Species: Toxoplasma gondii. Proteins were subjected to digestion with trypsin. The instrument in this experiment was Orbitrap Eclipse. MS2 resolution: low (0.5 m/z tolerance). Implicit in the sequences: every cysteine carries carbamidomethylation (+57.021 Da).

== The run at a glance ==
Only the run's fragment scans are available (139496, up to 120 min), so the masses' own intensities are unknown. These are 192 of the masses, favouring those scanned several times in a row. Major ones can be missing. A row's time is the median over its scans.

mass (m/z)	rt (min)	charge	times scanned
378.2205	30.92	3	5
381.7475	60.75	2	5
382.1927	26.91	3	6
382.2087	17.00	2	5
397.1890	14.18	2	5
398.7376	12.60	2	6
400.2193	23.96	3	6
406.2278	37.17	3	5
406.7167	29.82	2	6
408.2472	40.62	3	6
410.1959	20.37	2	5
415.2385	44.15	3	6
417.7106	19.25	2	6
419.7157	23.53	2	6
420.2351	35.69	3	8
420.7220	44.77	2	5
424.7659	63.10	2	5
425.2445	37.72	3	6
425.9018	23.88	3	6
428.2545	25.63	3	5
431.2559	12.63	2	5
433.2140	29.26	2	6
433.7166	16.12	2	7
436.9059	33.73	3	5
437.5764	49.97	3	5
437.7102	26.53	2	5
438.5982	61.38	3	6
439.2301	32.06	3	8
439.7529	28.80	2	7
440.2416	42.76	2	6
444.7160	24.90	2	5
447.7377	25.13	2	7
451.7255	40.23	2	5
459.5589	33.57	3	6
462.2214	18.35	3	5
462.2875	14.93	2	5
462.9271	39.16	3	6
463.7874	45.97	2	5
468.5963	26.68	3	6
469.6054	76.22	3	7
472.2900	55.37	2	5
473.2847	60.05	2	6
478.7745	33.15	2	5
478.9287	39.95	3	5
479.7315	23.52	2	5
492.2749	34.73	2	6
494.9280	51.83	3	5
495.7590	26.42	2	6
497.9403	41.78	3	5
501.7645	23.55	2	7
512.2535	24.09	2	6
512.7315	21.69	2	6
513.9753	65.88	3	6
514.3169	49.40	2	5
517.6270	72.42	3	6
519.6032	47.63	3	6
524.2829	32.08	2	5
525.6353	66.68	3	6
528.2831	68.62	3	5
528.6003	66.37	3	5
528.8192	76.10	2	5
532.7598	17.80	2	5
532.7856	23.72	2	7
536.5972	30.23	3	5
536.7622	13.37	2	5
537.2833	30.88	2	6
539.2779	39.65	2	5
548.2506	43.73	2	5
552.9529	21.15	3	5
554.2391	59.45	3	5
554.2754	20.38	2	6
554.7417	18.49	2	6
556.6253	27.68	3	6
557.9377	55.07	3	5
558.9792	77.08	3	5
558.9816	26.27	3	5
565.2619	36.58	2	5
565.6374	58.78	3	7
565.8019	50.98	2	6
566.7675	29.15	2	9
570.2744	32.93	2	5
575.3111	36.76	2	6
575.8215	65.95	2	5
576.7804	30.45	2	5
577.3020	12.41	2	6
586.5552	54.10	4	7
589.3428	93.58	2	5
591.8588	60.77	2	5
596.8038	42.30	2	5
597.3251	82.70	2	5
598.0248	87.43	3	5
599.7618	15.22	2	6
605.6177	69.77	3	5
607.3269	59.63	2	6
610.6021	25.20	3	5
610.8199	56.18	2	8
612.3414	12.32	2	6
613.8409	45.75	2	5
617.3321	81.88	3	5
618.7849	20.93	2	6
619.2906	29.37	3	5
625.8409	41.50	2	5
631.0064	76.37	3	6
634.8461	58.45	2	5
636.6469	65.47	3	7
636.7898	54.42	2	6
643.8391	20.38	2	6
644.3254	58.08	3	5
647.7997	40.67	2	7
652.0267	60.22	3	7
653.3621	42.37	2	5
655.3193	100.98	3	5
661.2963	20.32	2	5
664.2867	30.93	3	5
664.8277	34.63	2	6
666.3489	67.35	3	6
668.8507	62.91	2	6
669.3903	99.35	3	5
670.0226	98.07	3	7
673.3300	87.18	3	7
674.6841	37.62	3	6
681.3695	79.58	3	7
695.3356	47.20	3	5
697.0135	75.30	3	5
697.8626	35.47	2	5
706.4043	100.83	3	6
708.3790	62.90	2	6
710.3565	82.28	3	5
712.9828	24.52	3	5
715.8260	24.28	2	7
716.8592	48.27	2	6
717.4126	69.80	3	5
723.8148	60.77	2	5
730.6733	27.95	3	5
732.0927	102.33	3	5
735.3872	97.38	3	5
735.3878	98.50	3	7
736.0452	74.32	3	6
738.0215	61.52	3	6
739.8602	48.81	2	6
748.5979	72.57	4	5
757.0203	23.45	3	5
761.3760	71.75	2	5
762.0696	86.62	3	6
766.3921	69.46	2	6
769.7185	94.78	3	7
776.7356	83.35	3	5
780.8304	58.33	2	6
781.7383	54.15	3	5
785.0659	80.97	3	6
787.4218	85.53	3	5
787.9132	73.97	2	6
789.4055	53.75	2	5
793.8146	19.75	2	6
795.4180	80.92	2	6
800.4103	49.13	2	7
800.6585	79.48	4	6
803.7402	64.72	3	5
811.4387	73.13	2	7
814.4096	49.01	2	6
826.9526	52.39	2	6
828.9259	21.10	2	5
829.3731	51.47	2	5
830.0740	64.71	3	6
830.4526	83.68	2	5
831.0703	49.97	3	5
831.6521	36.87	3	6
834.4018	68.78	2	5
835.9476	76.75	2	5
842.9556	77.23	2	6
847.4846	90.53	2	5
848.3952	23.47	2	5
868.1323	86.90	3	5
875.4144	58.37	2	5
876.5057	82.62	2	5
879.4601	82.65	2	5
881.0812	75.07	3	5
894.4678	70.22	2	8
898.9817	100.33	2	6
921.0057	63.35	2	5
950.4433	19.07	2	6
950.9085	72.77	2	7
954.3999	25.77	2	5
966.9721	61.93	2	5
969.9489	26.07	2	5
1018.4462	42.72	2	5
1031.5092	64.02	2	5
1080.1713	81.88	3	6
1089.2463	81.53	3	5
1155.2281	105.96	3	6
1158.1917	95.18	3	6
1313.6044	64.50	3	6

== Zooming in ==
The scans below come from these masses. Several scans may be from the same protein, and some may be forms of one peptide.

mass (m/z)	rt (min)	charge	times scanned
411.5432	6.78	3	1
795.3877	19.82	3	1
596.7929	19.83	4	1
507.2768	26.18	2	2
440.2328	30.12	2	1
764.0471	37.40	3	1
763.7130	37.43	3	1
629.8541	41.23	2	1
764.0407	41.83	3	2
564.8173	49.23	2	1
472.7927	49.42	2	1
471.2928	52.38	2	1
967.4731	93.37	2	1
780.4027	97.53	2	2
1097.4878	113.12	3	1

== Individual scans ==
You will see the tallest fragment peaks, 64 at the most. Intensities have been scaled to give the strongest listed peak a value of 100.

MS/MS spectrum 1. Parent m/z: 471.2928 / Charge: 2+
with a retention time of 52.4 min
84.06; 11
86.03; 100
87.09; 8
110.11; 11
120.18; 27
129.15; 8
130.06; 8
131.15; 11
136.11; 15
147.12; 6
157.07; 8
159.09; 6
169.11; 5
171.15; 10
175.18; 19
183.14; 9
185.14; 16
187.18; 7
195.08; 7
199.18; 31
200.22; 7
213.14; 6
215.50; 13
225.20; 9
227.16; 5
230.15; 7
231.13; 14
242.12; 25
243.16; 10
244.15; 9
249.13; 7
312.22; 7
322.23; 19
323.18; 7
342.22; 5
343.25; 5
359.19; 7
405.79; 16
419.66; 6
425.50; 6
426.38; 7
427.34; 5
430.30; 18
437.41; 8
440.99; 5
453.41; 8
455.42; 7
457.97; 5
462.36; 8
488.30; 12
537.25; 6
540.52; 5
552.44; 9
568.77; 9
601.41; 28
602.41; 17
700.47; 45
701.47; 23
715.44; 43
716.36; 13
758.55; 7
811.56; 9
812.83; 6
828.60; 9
Rank 1: LQVLEIAR [fairly confident, 95%]
Identified fragments:
y1 +R: 175.18
y3 +IA: 359.19
y4 +E: 488.30
y5 +L: 601.41
y6 +V: 700.47
y7 +Q: 828.60
b2 +LQ: 242.12
y1-H2O: 157.07
y3-NH3: 342.22
b2-NH3: 225.20
a4: 426.38
precursor-H2O++: 462.36
y6 isotope: 701.47

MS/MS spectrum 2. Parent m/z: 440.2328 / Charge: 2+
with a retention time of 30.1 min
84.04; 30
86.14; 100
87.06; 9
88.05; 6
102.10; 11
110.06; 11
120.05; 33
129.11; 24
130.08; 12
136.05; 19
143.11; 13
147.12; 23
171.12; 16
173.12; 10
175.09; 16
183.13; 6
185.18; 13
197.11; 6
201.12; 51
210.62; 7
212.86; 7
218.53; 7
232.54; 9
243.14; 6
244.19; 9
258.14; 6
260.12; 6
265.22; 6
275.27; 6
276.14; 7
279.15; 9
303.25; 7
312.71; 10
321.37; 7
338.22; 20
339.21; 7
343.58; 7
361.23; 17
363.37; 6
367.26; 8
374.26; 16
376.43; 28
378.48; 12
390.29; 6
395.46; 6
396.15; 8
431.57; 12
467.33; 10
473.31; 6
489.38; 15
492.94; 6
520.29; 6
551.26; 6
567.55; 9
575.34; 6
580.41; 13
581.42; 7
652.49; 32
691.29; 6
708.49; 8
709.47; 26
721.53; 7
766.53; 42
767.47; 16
Rank 1: LGELEYR [confident, 99%]
Identified fragments:
y1 +R: 175.09
y2 +Y: 338.22
y3 +E: 467.33
y4 +L: 580.41
y5 +E: 709.47
y6 +G: 766.53
b2 +LG: 171.12
y5-H2O: 691.29
a2: 143.11
precursor-H2O++: 431.57
Imm-Y: 136.05
y4 isotope: 581.42
y6 isotope: 767.47

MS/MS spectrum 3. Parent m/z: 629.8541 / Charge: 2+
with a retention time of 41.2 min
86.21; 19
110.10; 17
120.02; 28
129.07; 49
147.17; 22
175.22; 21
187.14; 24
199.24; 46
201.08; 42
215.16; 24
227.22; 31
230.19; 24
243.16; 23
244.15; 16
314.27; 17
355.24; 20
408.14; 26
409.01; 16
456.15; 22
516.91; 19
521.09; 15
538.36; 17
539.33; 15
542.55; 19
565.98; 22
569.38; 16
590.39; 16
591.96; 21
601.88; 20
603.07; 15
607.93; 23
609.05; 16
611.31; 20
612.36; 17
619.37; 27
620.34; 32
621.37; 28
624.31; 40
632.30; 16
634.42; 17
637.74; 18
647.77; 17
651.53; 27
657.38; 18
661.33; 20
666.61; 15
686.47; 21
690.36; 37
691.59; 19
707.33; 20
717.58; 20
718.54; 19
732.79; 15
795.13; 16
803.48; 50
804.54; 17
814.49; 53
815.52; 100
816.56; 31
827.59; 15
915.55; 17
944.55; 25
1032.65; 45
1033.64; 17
Rank 1: LITQLAADASQK [fairly confident, 90%]
Identified fragments:
y1 +K: 147.17
y6: 619.37
y7 +A: 690.36
y8 +L: 803.48
y10 +TQ: 1032.65
y10++: 516.91
b2 +LI: 227.22
b5 +TQL: 569.38
y1-H2O: 129.07
a2: 199.24
y8 isotope: 804.54
y10 isotope: 1033.64

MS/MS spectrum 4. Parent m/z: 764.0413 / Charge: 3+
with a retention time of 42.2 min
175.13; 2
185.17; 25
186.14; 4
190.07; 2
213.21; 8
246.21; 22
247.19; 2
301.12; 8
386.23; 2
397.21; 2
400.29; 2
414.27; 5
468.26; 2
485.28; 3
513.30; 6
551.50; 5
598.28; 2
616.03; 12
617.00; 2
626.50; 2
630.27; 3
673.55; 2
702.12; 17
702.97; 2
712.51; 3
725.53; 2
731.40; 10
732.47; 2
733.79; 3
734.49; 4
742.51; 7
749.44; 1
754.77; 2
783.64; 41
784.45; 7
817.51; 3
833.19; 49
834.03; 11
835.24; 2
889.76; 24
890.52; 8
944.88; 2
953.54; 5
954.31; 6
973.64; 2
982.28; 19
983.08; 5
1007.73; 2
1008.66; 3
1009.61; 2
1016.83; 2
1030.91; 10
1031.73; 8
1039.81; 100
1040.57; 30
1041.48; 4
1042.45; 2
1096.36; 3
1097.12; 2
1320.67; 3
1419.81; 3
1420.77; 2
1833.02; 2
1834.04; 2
Rank 1: VIN[Deamidated]GQIVYGDEAGRPGSQSDAR [fairly confident, 90%]
Identified fragments:
y1 +R: 175.13
y2 +A: 246.21
y8: 817.51
y11++ +AGR: 551.50
y12++ +E: 616.03
y14++ +GD: 702.12
y14+++: 468.26
y15++ +Y: 783.64
y16++ +V: 833.19
y17++ +I: 889.76
y18++ +Q: 953.54
y19++ +G: 982.28
y20++ +N[Deamidated]: 1039.81
y21++ +I: 1096.36
y21+++: 731.40
b2 +VI: 213.21
b5 +N[Deamidated]GQ: 513.30
b7 +IV: 725.53
a2: 185.17
a5: 485.28

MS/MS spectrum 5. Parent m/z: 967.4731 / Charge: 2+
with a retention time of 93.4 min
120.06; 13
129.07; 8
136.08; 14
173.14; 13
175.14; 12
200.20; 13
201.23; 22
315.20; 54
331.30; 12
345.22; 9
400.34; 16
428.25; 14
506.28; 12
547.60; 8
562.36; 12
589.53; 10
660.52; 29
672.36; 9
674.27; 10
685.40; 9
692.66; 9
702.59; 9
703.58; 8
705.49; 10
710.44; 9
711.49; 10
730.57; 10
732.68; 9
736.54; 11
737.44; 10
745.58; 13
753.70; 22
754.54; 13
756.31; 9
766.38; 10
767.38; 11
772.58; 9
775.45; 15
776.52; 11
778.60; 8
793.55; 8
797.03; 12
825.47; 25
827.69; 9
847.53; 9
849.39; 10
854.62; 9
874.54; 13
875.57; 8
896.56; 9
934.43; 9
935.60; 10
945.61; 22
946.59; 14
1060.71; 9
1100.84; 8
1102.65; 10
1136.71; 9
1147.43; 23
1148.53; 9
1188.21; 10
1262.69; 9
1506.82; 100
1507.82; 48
Rank 1: SLNLPFDSDAVDWEAVR [confident, 99%]
Identified fragments:
y1 +R: 175.14
y3 +AV: 345.22
y5 +WE: 660.52
y6 +D: 775.45
y8 +AV: 945.61
y11 +DSD: 1262.69
y12++ +F: 705.49
y13 +P: 1506.82
b2 +SL: 201.23
b3 +N: 315.20
b4 +L: 428.25
b6 +PF: 672.36
a2: 173.14
a4: 400.34
y7 or b8: 874.54
y9 or b10: 1060.71
Imm-F: 120.06
y8 isotope: 946.59
y13 isotope: 1507.82

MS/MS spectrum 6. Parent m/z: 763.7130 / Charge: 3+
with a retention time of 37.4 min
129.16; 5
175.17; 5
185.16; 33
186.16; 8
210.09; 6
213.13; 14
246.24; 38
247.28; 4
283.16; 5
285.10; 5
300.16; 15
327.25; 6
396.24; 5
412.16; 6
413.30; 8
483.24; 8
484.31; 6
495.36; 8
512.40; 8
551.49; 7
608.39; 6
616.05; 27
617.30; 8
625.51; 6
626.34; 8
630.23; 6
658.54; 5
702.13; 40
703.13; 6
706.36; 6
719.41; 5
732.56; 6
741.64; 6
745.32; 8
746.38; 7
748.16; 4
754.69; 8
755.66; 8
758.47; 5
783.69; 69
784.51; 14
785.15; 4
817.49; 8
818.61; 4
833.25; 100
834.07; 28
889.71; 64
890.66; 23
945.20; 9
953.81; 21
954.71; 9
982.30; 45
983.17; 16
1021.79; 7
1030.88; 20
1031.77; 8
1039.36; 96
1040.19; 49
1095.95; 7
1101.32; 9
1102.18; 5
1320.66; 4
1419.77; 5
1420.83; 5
Compared with scan 4, the neutral mass is about 0.98 Da lighter. Recurring here: scan 4's y12++, y14++, y15++, y16++, y17++, y18++, y19++ and y20++.
Rank 1: VINGQIVYGDEAGRPGSQSDAR [confident, 99%]
Identified fragments:
y1 +R: 175.17
y2 +A: 246.24
y8: 817.49
y11 +AGR: 1101.32
y11++: 551.49
y12++ +E: 616.05
y14++ +GD: 702.13
y15++ +Y: 783.69
y16++ +V: 833.25
y17++ +I: 889.71
y18++ +Q: 953.81
y19++ +G: 982.30
y20++ +N: 1039.36
b2 +VI: 213.13
b3 +N: 327.25
b5 +GQ: 512.40
b6 +I: 625.51
b5-NH3: 495.36
b6-NH3: 608.39
a2: 185.16
y20-NH3++ or y10: 1030.88
y8 isotope: 818.61
y11 isotope: 1102.18

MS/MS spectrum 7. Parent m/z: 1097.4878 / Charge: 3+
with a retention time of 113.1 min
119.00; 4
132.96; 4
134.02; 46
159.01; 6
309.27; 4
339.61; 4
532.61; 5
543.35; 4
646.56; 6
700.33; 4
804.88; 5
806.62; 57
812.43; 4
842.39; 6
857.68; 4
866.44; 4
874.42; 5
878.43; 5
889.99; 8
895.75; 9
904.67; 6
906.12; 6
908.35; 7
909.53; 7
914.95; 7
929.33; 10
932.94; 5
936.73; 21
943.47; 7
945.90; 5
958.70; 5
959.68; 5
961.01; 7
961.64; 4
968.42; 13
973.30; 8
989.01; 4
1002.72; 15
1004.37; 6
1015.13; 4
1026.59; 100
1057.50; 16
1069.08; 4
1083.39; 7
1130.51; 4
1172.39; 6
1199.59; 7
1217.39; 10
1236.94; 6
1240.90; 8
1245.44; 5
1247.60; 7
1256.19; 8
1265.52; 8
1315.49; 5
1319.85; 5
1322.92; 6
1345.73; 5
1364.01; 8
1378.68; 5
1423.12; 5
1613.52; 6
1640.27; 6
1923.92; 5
Rank 1: no confident match

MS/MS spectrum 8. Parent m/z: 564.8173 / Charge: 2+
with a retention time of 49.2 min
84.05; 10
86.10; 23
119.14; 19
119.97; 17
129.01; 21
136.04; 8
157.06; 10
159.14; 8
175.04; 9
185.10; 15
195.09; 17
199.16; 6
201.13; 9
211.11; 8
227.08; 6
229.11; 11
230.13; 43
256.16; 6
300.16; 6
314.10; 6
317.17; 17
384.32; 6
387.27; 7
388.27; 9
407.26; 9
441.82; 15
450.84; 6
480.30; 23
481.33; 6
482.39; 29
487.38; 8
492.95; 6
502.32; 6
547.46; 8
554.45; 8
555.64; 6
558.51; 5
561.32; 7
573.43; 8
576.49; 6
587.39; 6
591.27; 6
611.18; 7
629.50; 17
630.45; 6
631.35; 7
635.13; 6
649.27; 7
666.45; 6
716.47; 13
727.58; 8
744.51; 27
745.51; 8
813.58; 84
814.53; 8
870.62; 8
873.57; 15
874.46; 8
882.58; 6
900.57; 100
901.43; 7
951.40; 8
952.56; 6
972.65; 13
Rank 1: GVVEDAAVGALK [confident, 98%]
Identified fragments:
y4: 388.27
y5 +V: 487.38
y6 +A: 558.51
y7 +A: 629.50
y8 +D: 744.51
y9 +E: 873.57
y10 +V: 972.65
b2 +GV: 157.06
b3 +V: 256.16
b5-H2O: 482.39
Imm-L/I: 86.10
y7 isotope: 630.45
y8 isotope: 745.51
y9 isotope: 874.46

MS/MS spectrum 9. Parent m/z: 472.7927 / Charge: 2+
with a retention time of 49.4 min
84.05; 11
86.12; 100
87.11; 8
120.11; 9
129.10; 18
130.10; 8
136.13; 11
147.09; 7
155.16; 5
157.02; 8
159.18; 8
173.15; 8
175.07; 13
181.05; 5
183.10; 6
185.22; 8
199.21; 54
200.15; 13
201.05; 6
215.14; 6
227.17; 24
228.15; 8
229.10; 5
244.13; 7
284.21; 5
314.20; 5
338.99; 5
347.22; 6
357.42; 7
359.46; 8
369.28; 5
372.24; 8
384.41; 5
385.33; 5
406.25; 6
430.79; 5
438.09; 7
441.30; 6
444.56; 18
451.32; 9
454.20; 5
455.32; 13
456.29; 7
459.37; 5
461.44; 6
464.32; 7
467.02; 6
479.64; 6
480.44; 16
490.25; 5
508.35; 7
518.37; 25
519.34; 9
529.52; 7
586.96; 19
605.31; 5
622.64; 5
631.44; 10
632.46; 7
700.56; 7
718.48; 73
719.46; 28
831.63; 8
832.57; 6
Rank 1: LLSLGNSLK [fairly confident, 85%] or LLLSKGADK [doubtful, 10%]
The evidence is split between these peptides.
Identified fragments (best match):
y1 +K: 147.09
y3 +SL: 347.22
y4 +N: 461.44
y5 +G: 518.37
y6 +L: 631.44
y7 +S: 718.48
y8 +L: 831.63
b2 +LL: 227.17
b3 +S: 314.20
y1-H2O: 129.10
y7-H2O: 700.56
a2: 199.21
y5 isotope: 519.34
y7 isotope: 719.46

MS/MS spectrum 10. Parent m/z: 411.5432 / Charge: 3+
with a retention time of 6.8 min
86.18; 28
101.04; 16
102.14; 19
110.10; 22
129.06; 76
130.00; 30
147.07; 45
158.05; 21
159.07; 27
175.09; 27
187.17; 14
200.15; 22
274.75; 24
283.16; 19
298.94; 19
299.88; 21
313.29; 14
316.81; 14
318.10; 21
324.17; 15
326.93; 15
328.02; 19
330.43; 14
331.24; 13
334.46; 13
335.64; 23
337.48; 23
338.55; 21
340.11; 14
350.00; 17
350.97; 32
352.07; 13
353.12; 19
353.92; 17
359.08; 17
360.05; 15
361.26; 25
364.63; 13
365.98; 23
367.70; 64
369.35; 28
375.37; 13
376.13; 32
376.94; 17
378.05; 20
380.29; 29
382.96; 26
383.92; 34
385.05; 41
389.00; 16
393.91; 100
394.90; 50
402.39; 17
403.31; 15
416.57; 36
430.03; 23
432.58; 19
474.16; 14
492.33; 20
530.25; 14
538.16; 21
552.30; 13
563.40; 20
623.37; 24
Rank 1: no reliable match

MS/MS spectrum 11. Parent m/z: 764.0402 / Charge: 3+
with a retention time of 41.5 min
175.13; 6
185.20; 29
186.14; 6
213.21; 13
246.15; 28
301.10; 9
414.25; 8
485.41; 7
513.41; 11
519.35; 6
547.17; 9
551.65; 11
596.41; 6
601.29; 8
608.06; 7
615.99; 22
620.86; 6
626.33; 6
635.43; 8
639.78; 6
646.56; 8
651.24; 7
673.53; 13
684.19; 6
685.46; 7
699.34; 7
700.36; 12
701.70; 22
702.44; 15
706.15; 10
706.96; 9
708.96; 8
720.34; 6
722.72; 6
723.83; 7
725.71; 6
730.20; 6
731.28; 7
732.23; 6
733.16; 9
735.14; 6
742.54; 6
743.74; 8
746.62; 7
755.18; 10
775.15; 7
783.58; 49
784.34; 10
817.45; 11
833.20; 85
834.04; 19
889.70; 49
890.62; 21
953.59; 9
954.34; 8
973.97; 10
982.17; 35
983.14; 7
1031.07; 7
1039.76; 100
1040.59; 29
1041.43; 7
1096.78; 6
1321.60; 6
Same precursor as scan 4. Recurring here: that scan's y14++, y15++, y16++, y17++, y18++, y19++, y20++ and y21+++.
Rank 1: VIN[Deamidated]GQIVYGDEAGRPGSQSDAR [fairly confident, 95%]
Identified fragments:
y1 +R: 175.13
y2 +A: 246.15
y7: 720.34
y8 +P: 817.45
y11++ +AGR: 551.65
y12++ +E: 615.99
y13++ +D: 673.53
y14++ +G: 701.70
y15++ +Y: 783.58
y16++ +V: 833.20
y17++ +I: 889.70
y18++ +Q: 953.59
y19++ +G: 982.17
y20++ +N[Deamidated]: 1039.76
y21+++ +I: 731.28
b2 +VI: 213.21
b5 +N[Deamidated]GQ: 513.41
b6 +I: 626.33
a2: 185.20
a5: 485.41

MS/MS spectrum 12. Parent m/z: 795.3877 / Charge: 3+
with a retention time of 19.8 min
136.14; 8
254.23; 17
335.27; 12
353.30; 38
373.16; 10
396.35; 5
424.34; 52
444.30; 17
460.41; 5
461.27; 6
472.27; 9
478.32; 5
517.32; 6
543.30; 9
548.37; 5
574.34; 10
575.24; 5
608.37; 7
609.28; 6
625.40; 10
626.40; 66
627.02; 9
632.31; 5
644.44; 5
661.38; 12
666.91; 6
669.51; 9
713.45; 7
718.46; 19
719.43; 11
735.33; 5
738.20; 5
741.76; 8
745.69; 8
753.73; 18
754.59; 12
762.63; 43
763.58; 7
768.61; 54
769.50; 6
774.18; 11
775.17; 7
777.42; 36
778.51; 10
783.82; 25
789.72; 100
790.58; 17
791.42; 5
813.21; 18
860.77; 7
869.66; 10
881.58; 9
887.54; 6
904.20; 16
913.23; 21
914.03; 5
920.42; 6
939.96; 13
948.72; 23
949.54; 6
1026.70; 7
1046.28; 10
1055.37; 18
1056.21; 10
Rank 1: QM[Oxidation]GGVASLTPGGGRPDGGGGSGSRPR [fairly confident, 90%]
Identified fragments:
y10: 887.54
y10++: 444.30
y17++: 762.63
y18++ +T: 813.21
y19++ +L: 869.66
y20++ +S: 913.23
y21++ +A: 948.72
y23++ +GV: 1026.70
y2-H2O: 254.23
b4-NH3: 373.16
b5-NH3: 472.27
b6-NH3: 543.30
a5: 461.27
y24++ or b12-NH3: 1055.37
precursor-H2O+++: 789.72

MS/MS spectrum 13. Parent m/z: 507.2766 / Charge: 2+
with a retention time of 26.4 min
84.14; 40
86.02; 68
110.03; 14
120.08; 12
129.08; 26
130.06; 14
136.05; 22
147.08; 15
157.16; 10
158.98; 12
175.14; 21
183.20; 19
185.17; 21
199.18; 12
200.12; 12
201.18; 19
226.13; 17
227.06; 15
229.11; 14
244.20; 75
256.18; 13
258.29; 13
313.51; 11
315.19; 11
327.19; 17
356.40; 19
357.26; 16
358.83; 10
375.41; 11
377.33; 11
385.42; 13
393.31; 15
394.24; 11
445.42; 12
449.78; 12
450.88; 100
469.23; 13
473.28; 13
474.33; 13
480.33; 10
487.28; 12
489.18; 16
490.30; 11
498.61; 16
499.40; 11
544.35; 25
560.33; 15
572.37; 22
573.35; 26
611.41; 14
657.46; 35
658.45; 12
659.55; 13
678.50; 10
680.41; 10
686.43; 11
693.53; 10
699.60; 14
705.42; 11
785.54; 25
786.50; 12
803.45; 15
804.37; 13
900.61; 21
Rank 1: LPSCQAIPK [fairly confident, 90%]
Identified fragments:
y1 +K: 147.08
y2 +P: 244.20
y3 +I: 357.26
y6++ +CQA: 358.83
y7 +S: 803.45
y8 +P: 900.61
y8++: 450.88
b6: 657.46
a2: 183.20
b6 isotope: 658.45

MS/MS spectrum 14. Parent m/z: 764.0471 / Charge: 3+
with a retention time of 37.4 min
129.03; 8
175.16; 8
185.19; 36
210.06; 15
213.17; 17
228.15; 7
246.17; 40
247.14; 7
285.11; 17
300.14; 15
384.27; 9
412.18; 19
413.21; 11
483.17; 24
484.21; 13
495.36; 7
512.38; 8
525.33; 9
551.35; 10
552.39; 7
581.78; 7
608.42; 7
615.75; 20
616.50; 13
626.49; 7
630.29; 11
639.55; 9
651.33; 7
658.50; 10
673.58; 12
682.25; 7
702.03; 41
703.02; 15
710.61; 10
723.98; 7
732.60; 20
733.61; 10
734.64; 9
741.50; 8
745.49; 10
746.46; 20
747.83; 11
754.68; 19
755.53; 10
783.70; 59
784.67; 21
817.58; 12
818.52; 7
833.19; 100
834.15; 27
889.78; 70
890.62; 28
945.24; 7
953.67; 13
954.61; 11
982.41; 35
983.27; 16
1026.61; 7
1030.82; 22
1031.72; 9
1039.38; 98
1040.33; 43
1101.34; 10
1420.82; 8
Rank 1: VINGQIVYGDEAGRPGSQSDAR with an M+1 precursor [confident, 99%]
Identified fragments:
y1 +R: 175.16
y2 +A: 246.17
y8: 817.58
y11 +AGR: 1101.34
y11++: 551.35
y12++ +E: 615.75
y13++ +D: 673.58
y14++ +G: 702.03
y15++ +Y: 783.70
y16++ +V: 833.19
y17++ +I: 889.78
y18++ +Q: 953.67
y19++ +G: 982.41
y20++ +N: 1039.38
b2 +VI: 213.17
b4 +NG: 384.27
b5 +Q: 512.38
y2-H2O: 228.15
b5-NH3: 495.36
b6-NH3: 608.42
a2: 185.19
y8 isotope: 818.52

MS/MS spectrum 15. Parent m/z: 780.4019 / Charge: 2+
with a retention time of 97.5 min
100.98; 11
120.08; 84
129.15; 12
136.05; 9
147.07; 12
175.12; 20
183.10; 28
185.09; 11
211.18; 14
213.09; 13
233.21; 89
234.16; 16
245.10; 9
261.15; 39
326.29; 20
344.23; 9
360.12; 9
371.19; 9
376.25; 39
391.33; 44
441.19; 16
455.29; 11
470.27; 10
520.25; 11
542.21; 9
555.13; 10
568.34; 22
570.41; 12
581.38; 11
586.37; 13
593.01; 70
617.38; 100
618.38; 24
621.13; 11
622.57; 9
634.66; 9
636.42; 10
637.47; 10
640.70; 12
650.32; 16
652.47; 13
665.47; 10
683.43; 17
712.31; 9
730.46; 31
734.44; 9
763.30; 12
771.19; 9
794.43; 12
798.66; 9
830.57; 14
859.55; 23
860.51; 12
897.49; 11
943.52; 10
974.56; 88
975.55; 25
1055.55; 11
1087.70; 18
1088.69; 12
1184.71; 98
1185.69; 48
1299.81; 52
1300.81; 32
Rank 1: FLDPIDELPEPFK [confident, 99%]
Identified fragments:
y1 +K: 147.07
y3 +PF: 391.33
y4 +E: 520.25
y5 +P: 617.38
y6 +L: 730.46
y7 +E: 859.55
y8 +D: 974.56
y9 +I: 1087.70
y10 +P: 1184.71
y10++: 593.01
y11 +D: 1299.81
y11++: 650.32
b2 +FL: 261.15
b3 +D: 376.25
b5 +PI: 586.37
b7 +DE: 830.57
b8 +L: 943.52
y1-H2O: 129.15
b4-H2O: 455.29
b5-H2O: 568.34
b6-H2O: 683.43
a2: 233.21
y5 isotope: 618.38
y7 isotope: 860.51
y8 isotope: 975.55
y9 isotope: 1088.69
y10 isotope: 1185.69
y11 isotope: 1300.81

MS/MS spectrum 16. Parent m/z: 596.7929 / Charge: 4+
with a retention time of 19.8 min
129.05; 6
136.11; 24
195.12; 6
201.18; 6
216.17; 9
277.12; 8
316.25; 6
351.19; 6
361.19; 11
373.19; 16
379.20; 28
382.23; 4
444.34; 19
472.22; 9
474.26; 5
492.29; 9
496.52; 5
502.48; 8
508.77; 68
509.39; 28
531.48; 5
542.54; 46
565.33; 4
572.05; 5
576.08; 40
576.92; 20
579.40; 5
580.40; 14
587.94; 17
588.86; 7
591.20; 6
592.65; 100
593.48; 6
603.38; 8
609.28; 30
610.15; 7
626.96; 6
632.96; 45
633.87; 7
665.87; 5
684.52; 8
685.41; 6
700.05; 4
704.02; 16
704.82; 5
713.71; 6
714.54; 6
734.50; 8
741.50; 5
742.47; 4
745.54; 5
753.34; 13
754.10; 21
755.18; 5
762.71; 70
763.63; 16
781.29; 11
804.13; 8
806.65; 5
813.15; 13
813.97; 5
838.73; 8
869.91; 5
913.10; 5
The same neutral mass as scan 12, at another charge and at about the same time. The peaks in common include scan 12's y10++, y17++, y18++ and y20++.
Rank 1: QM[Oxidation]GGVASLTPGGGRPDGGGGSGSRPR [confident, 99%]
Identified fragments:
y10++: 444.34
y17++: 762.71
y17+++: 508.77
y18++ +T: 813.15
y18+++: 542.54
y19+++ +L: 580.40
y20++ +S: 913.10
y20+++: 609.28
y21+++ +A: 632.96
y24+++ +GGV: 704.02
b13++: 565.33
b4-NH3: 373.19
b5-NH3: 472.22
precursor-H2O++++: 592.65

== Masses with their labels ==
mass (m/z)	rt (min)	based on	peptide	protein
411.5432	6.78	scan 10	unknown	-
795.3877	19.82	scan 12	QM[Oxidation]GGVASLTPGGGRPDGGGGSGSRPR	Transmembrane protein (A0A125YXH0)
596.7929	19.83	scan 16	QM[Oxidation]GGVASLTPGGGRPDGGGGSGSRPR	Transmembrane protein (A0A125YXH0)
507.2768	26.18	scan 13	LPSCQAIPK	S15 sporozoite-expressed protein (A0A125YPG1)
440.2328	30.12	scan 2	LGELEYR	SF-assemblin, putative (A0A125YP87)
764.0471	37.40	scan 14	VINGQIVYGDEAGRPGSQSDAR with an M+1 precursor	Transmembrane protein (A0A125YXH0)
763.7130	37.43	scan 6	VINGQIVYGDEAGRPGSQSDAR	Transmembrane protein (A0A125YXH0)
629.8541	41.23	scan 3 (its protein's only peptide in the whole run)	LITQLAADASQK	VTC domain-containing protein (S8GSS4) (rests on one peptide)
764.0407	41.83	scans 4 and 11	VIN[Deamidated]GQIVYGDEAGRPGSQSDAR	Transmembrane protein (A0A125YXH0)
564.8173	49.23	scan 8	GVVEDAAVGALK	CorA family Mg2+ transporter protein (S8EYG0)
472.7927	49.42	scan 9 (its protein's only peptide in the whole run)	LLSLGNSLK	Fe-S metabolism associated domain-containing protein (A0A125YUA8) (rests on one peptide)
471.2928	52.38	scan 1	LQVLEIAR	CorA family Mg2+ transporter protein (S8EYG0)
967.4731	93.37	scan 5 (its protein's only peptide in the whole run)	SLNLPFDSDAVDWEAVR	POLR3H (rests on one peptide)
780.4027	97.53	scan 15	FLDPIDELPEPFK	S15 sporozoite-expressed protein (A0A125YPG1)
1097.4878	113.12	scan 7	unknown	-

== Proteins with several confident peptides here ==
- Scans 1 and 8: 2 peptides of CorA family Mg2+ transporter protein (TGME49_305190, S8EYG0). These scans cover residues 308-315 and 339-350 of its 846 residues.
- Scans 4, 6, 11, 12, 14 and 16: 2 peptides of Transmembrane protein (TGME49_316600, A0A125YXH0). These scans cover residues 29-50 and 96-121 of its 131 residues.
- Scans 13 and 15: 2 peptides of S15 sporozoite-expressed protein (TGME49_216650, A0A125YPG1). These scans cover residues 94-106 and 226-234 of its 436 residues.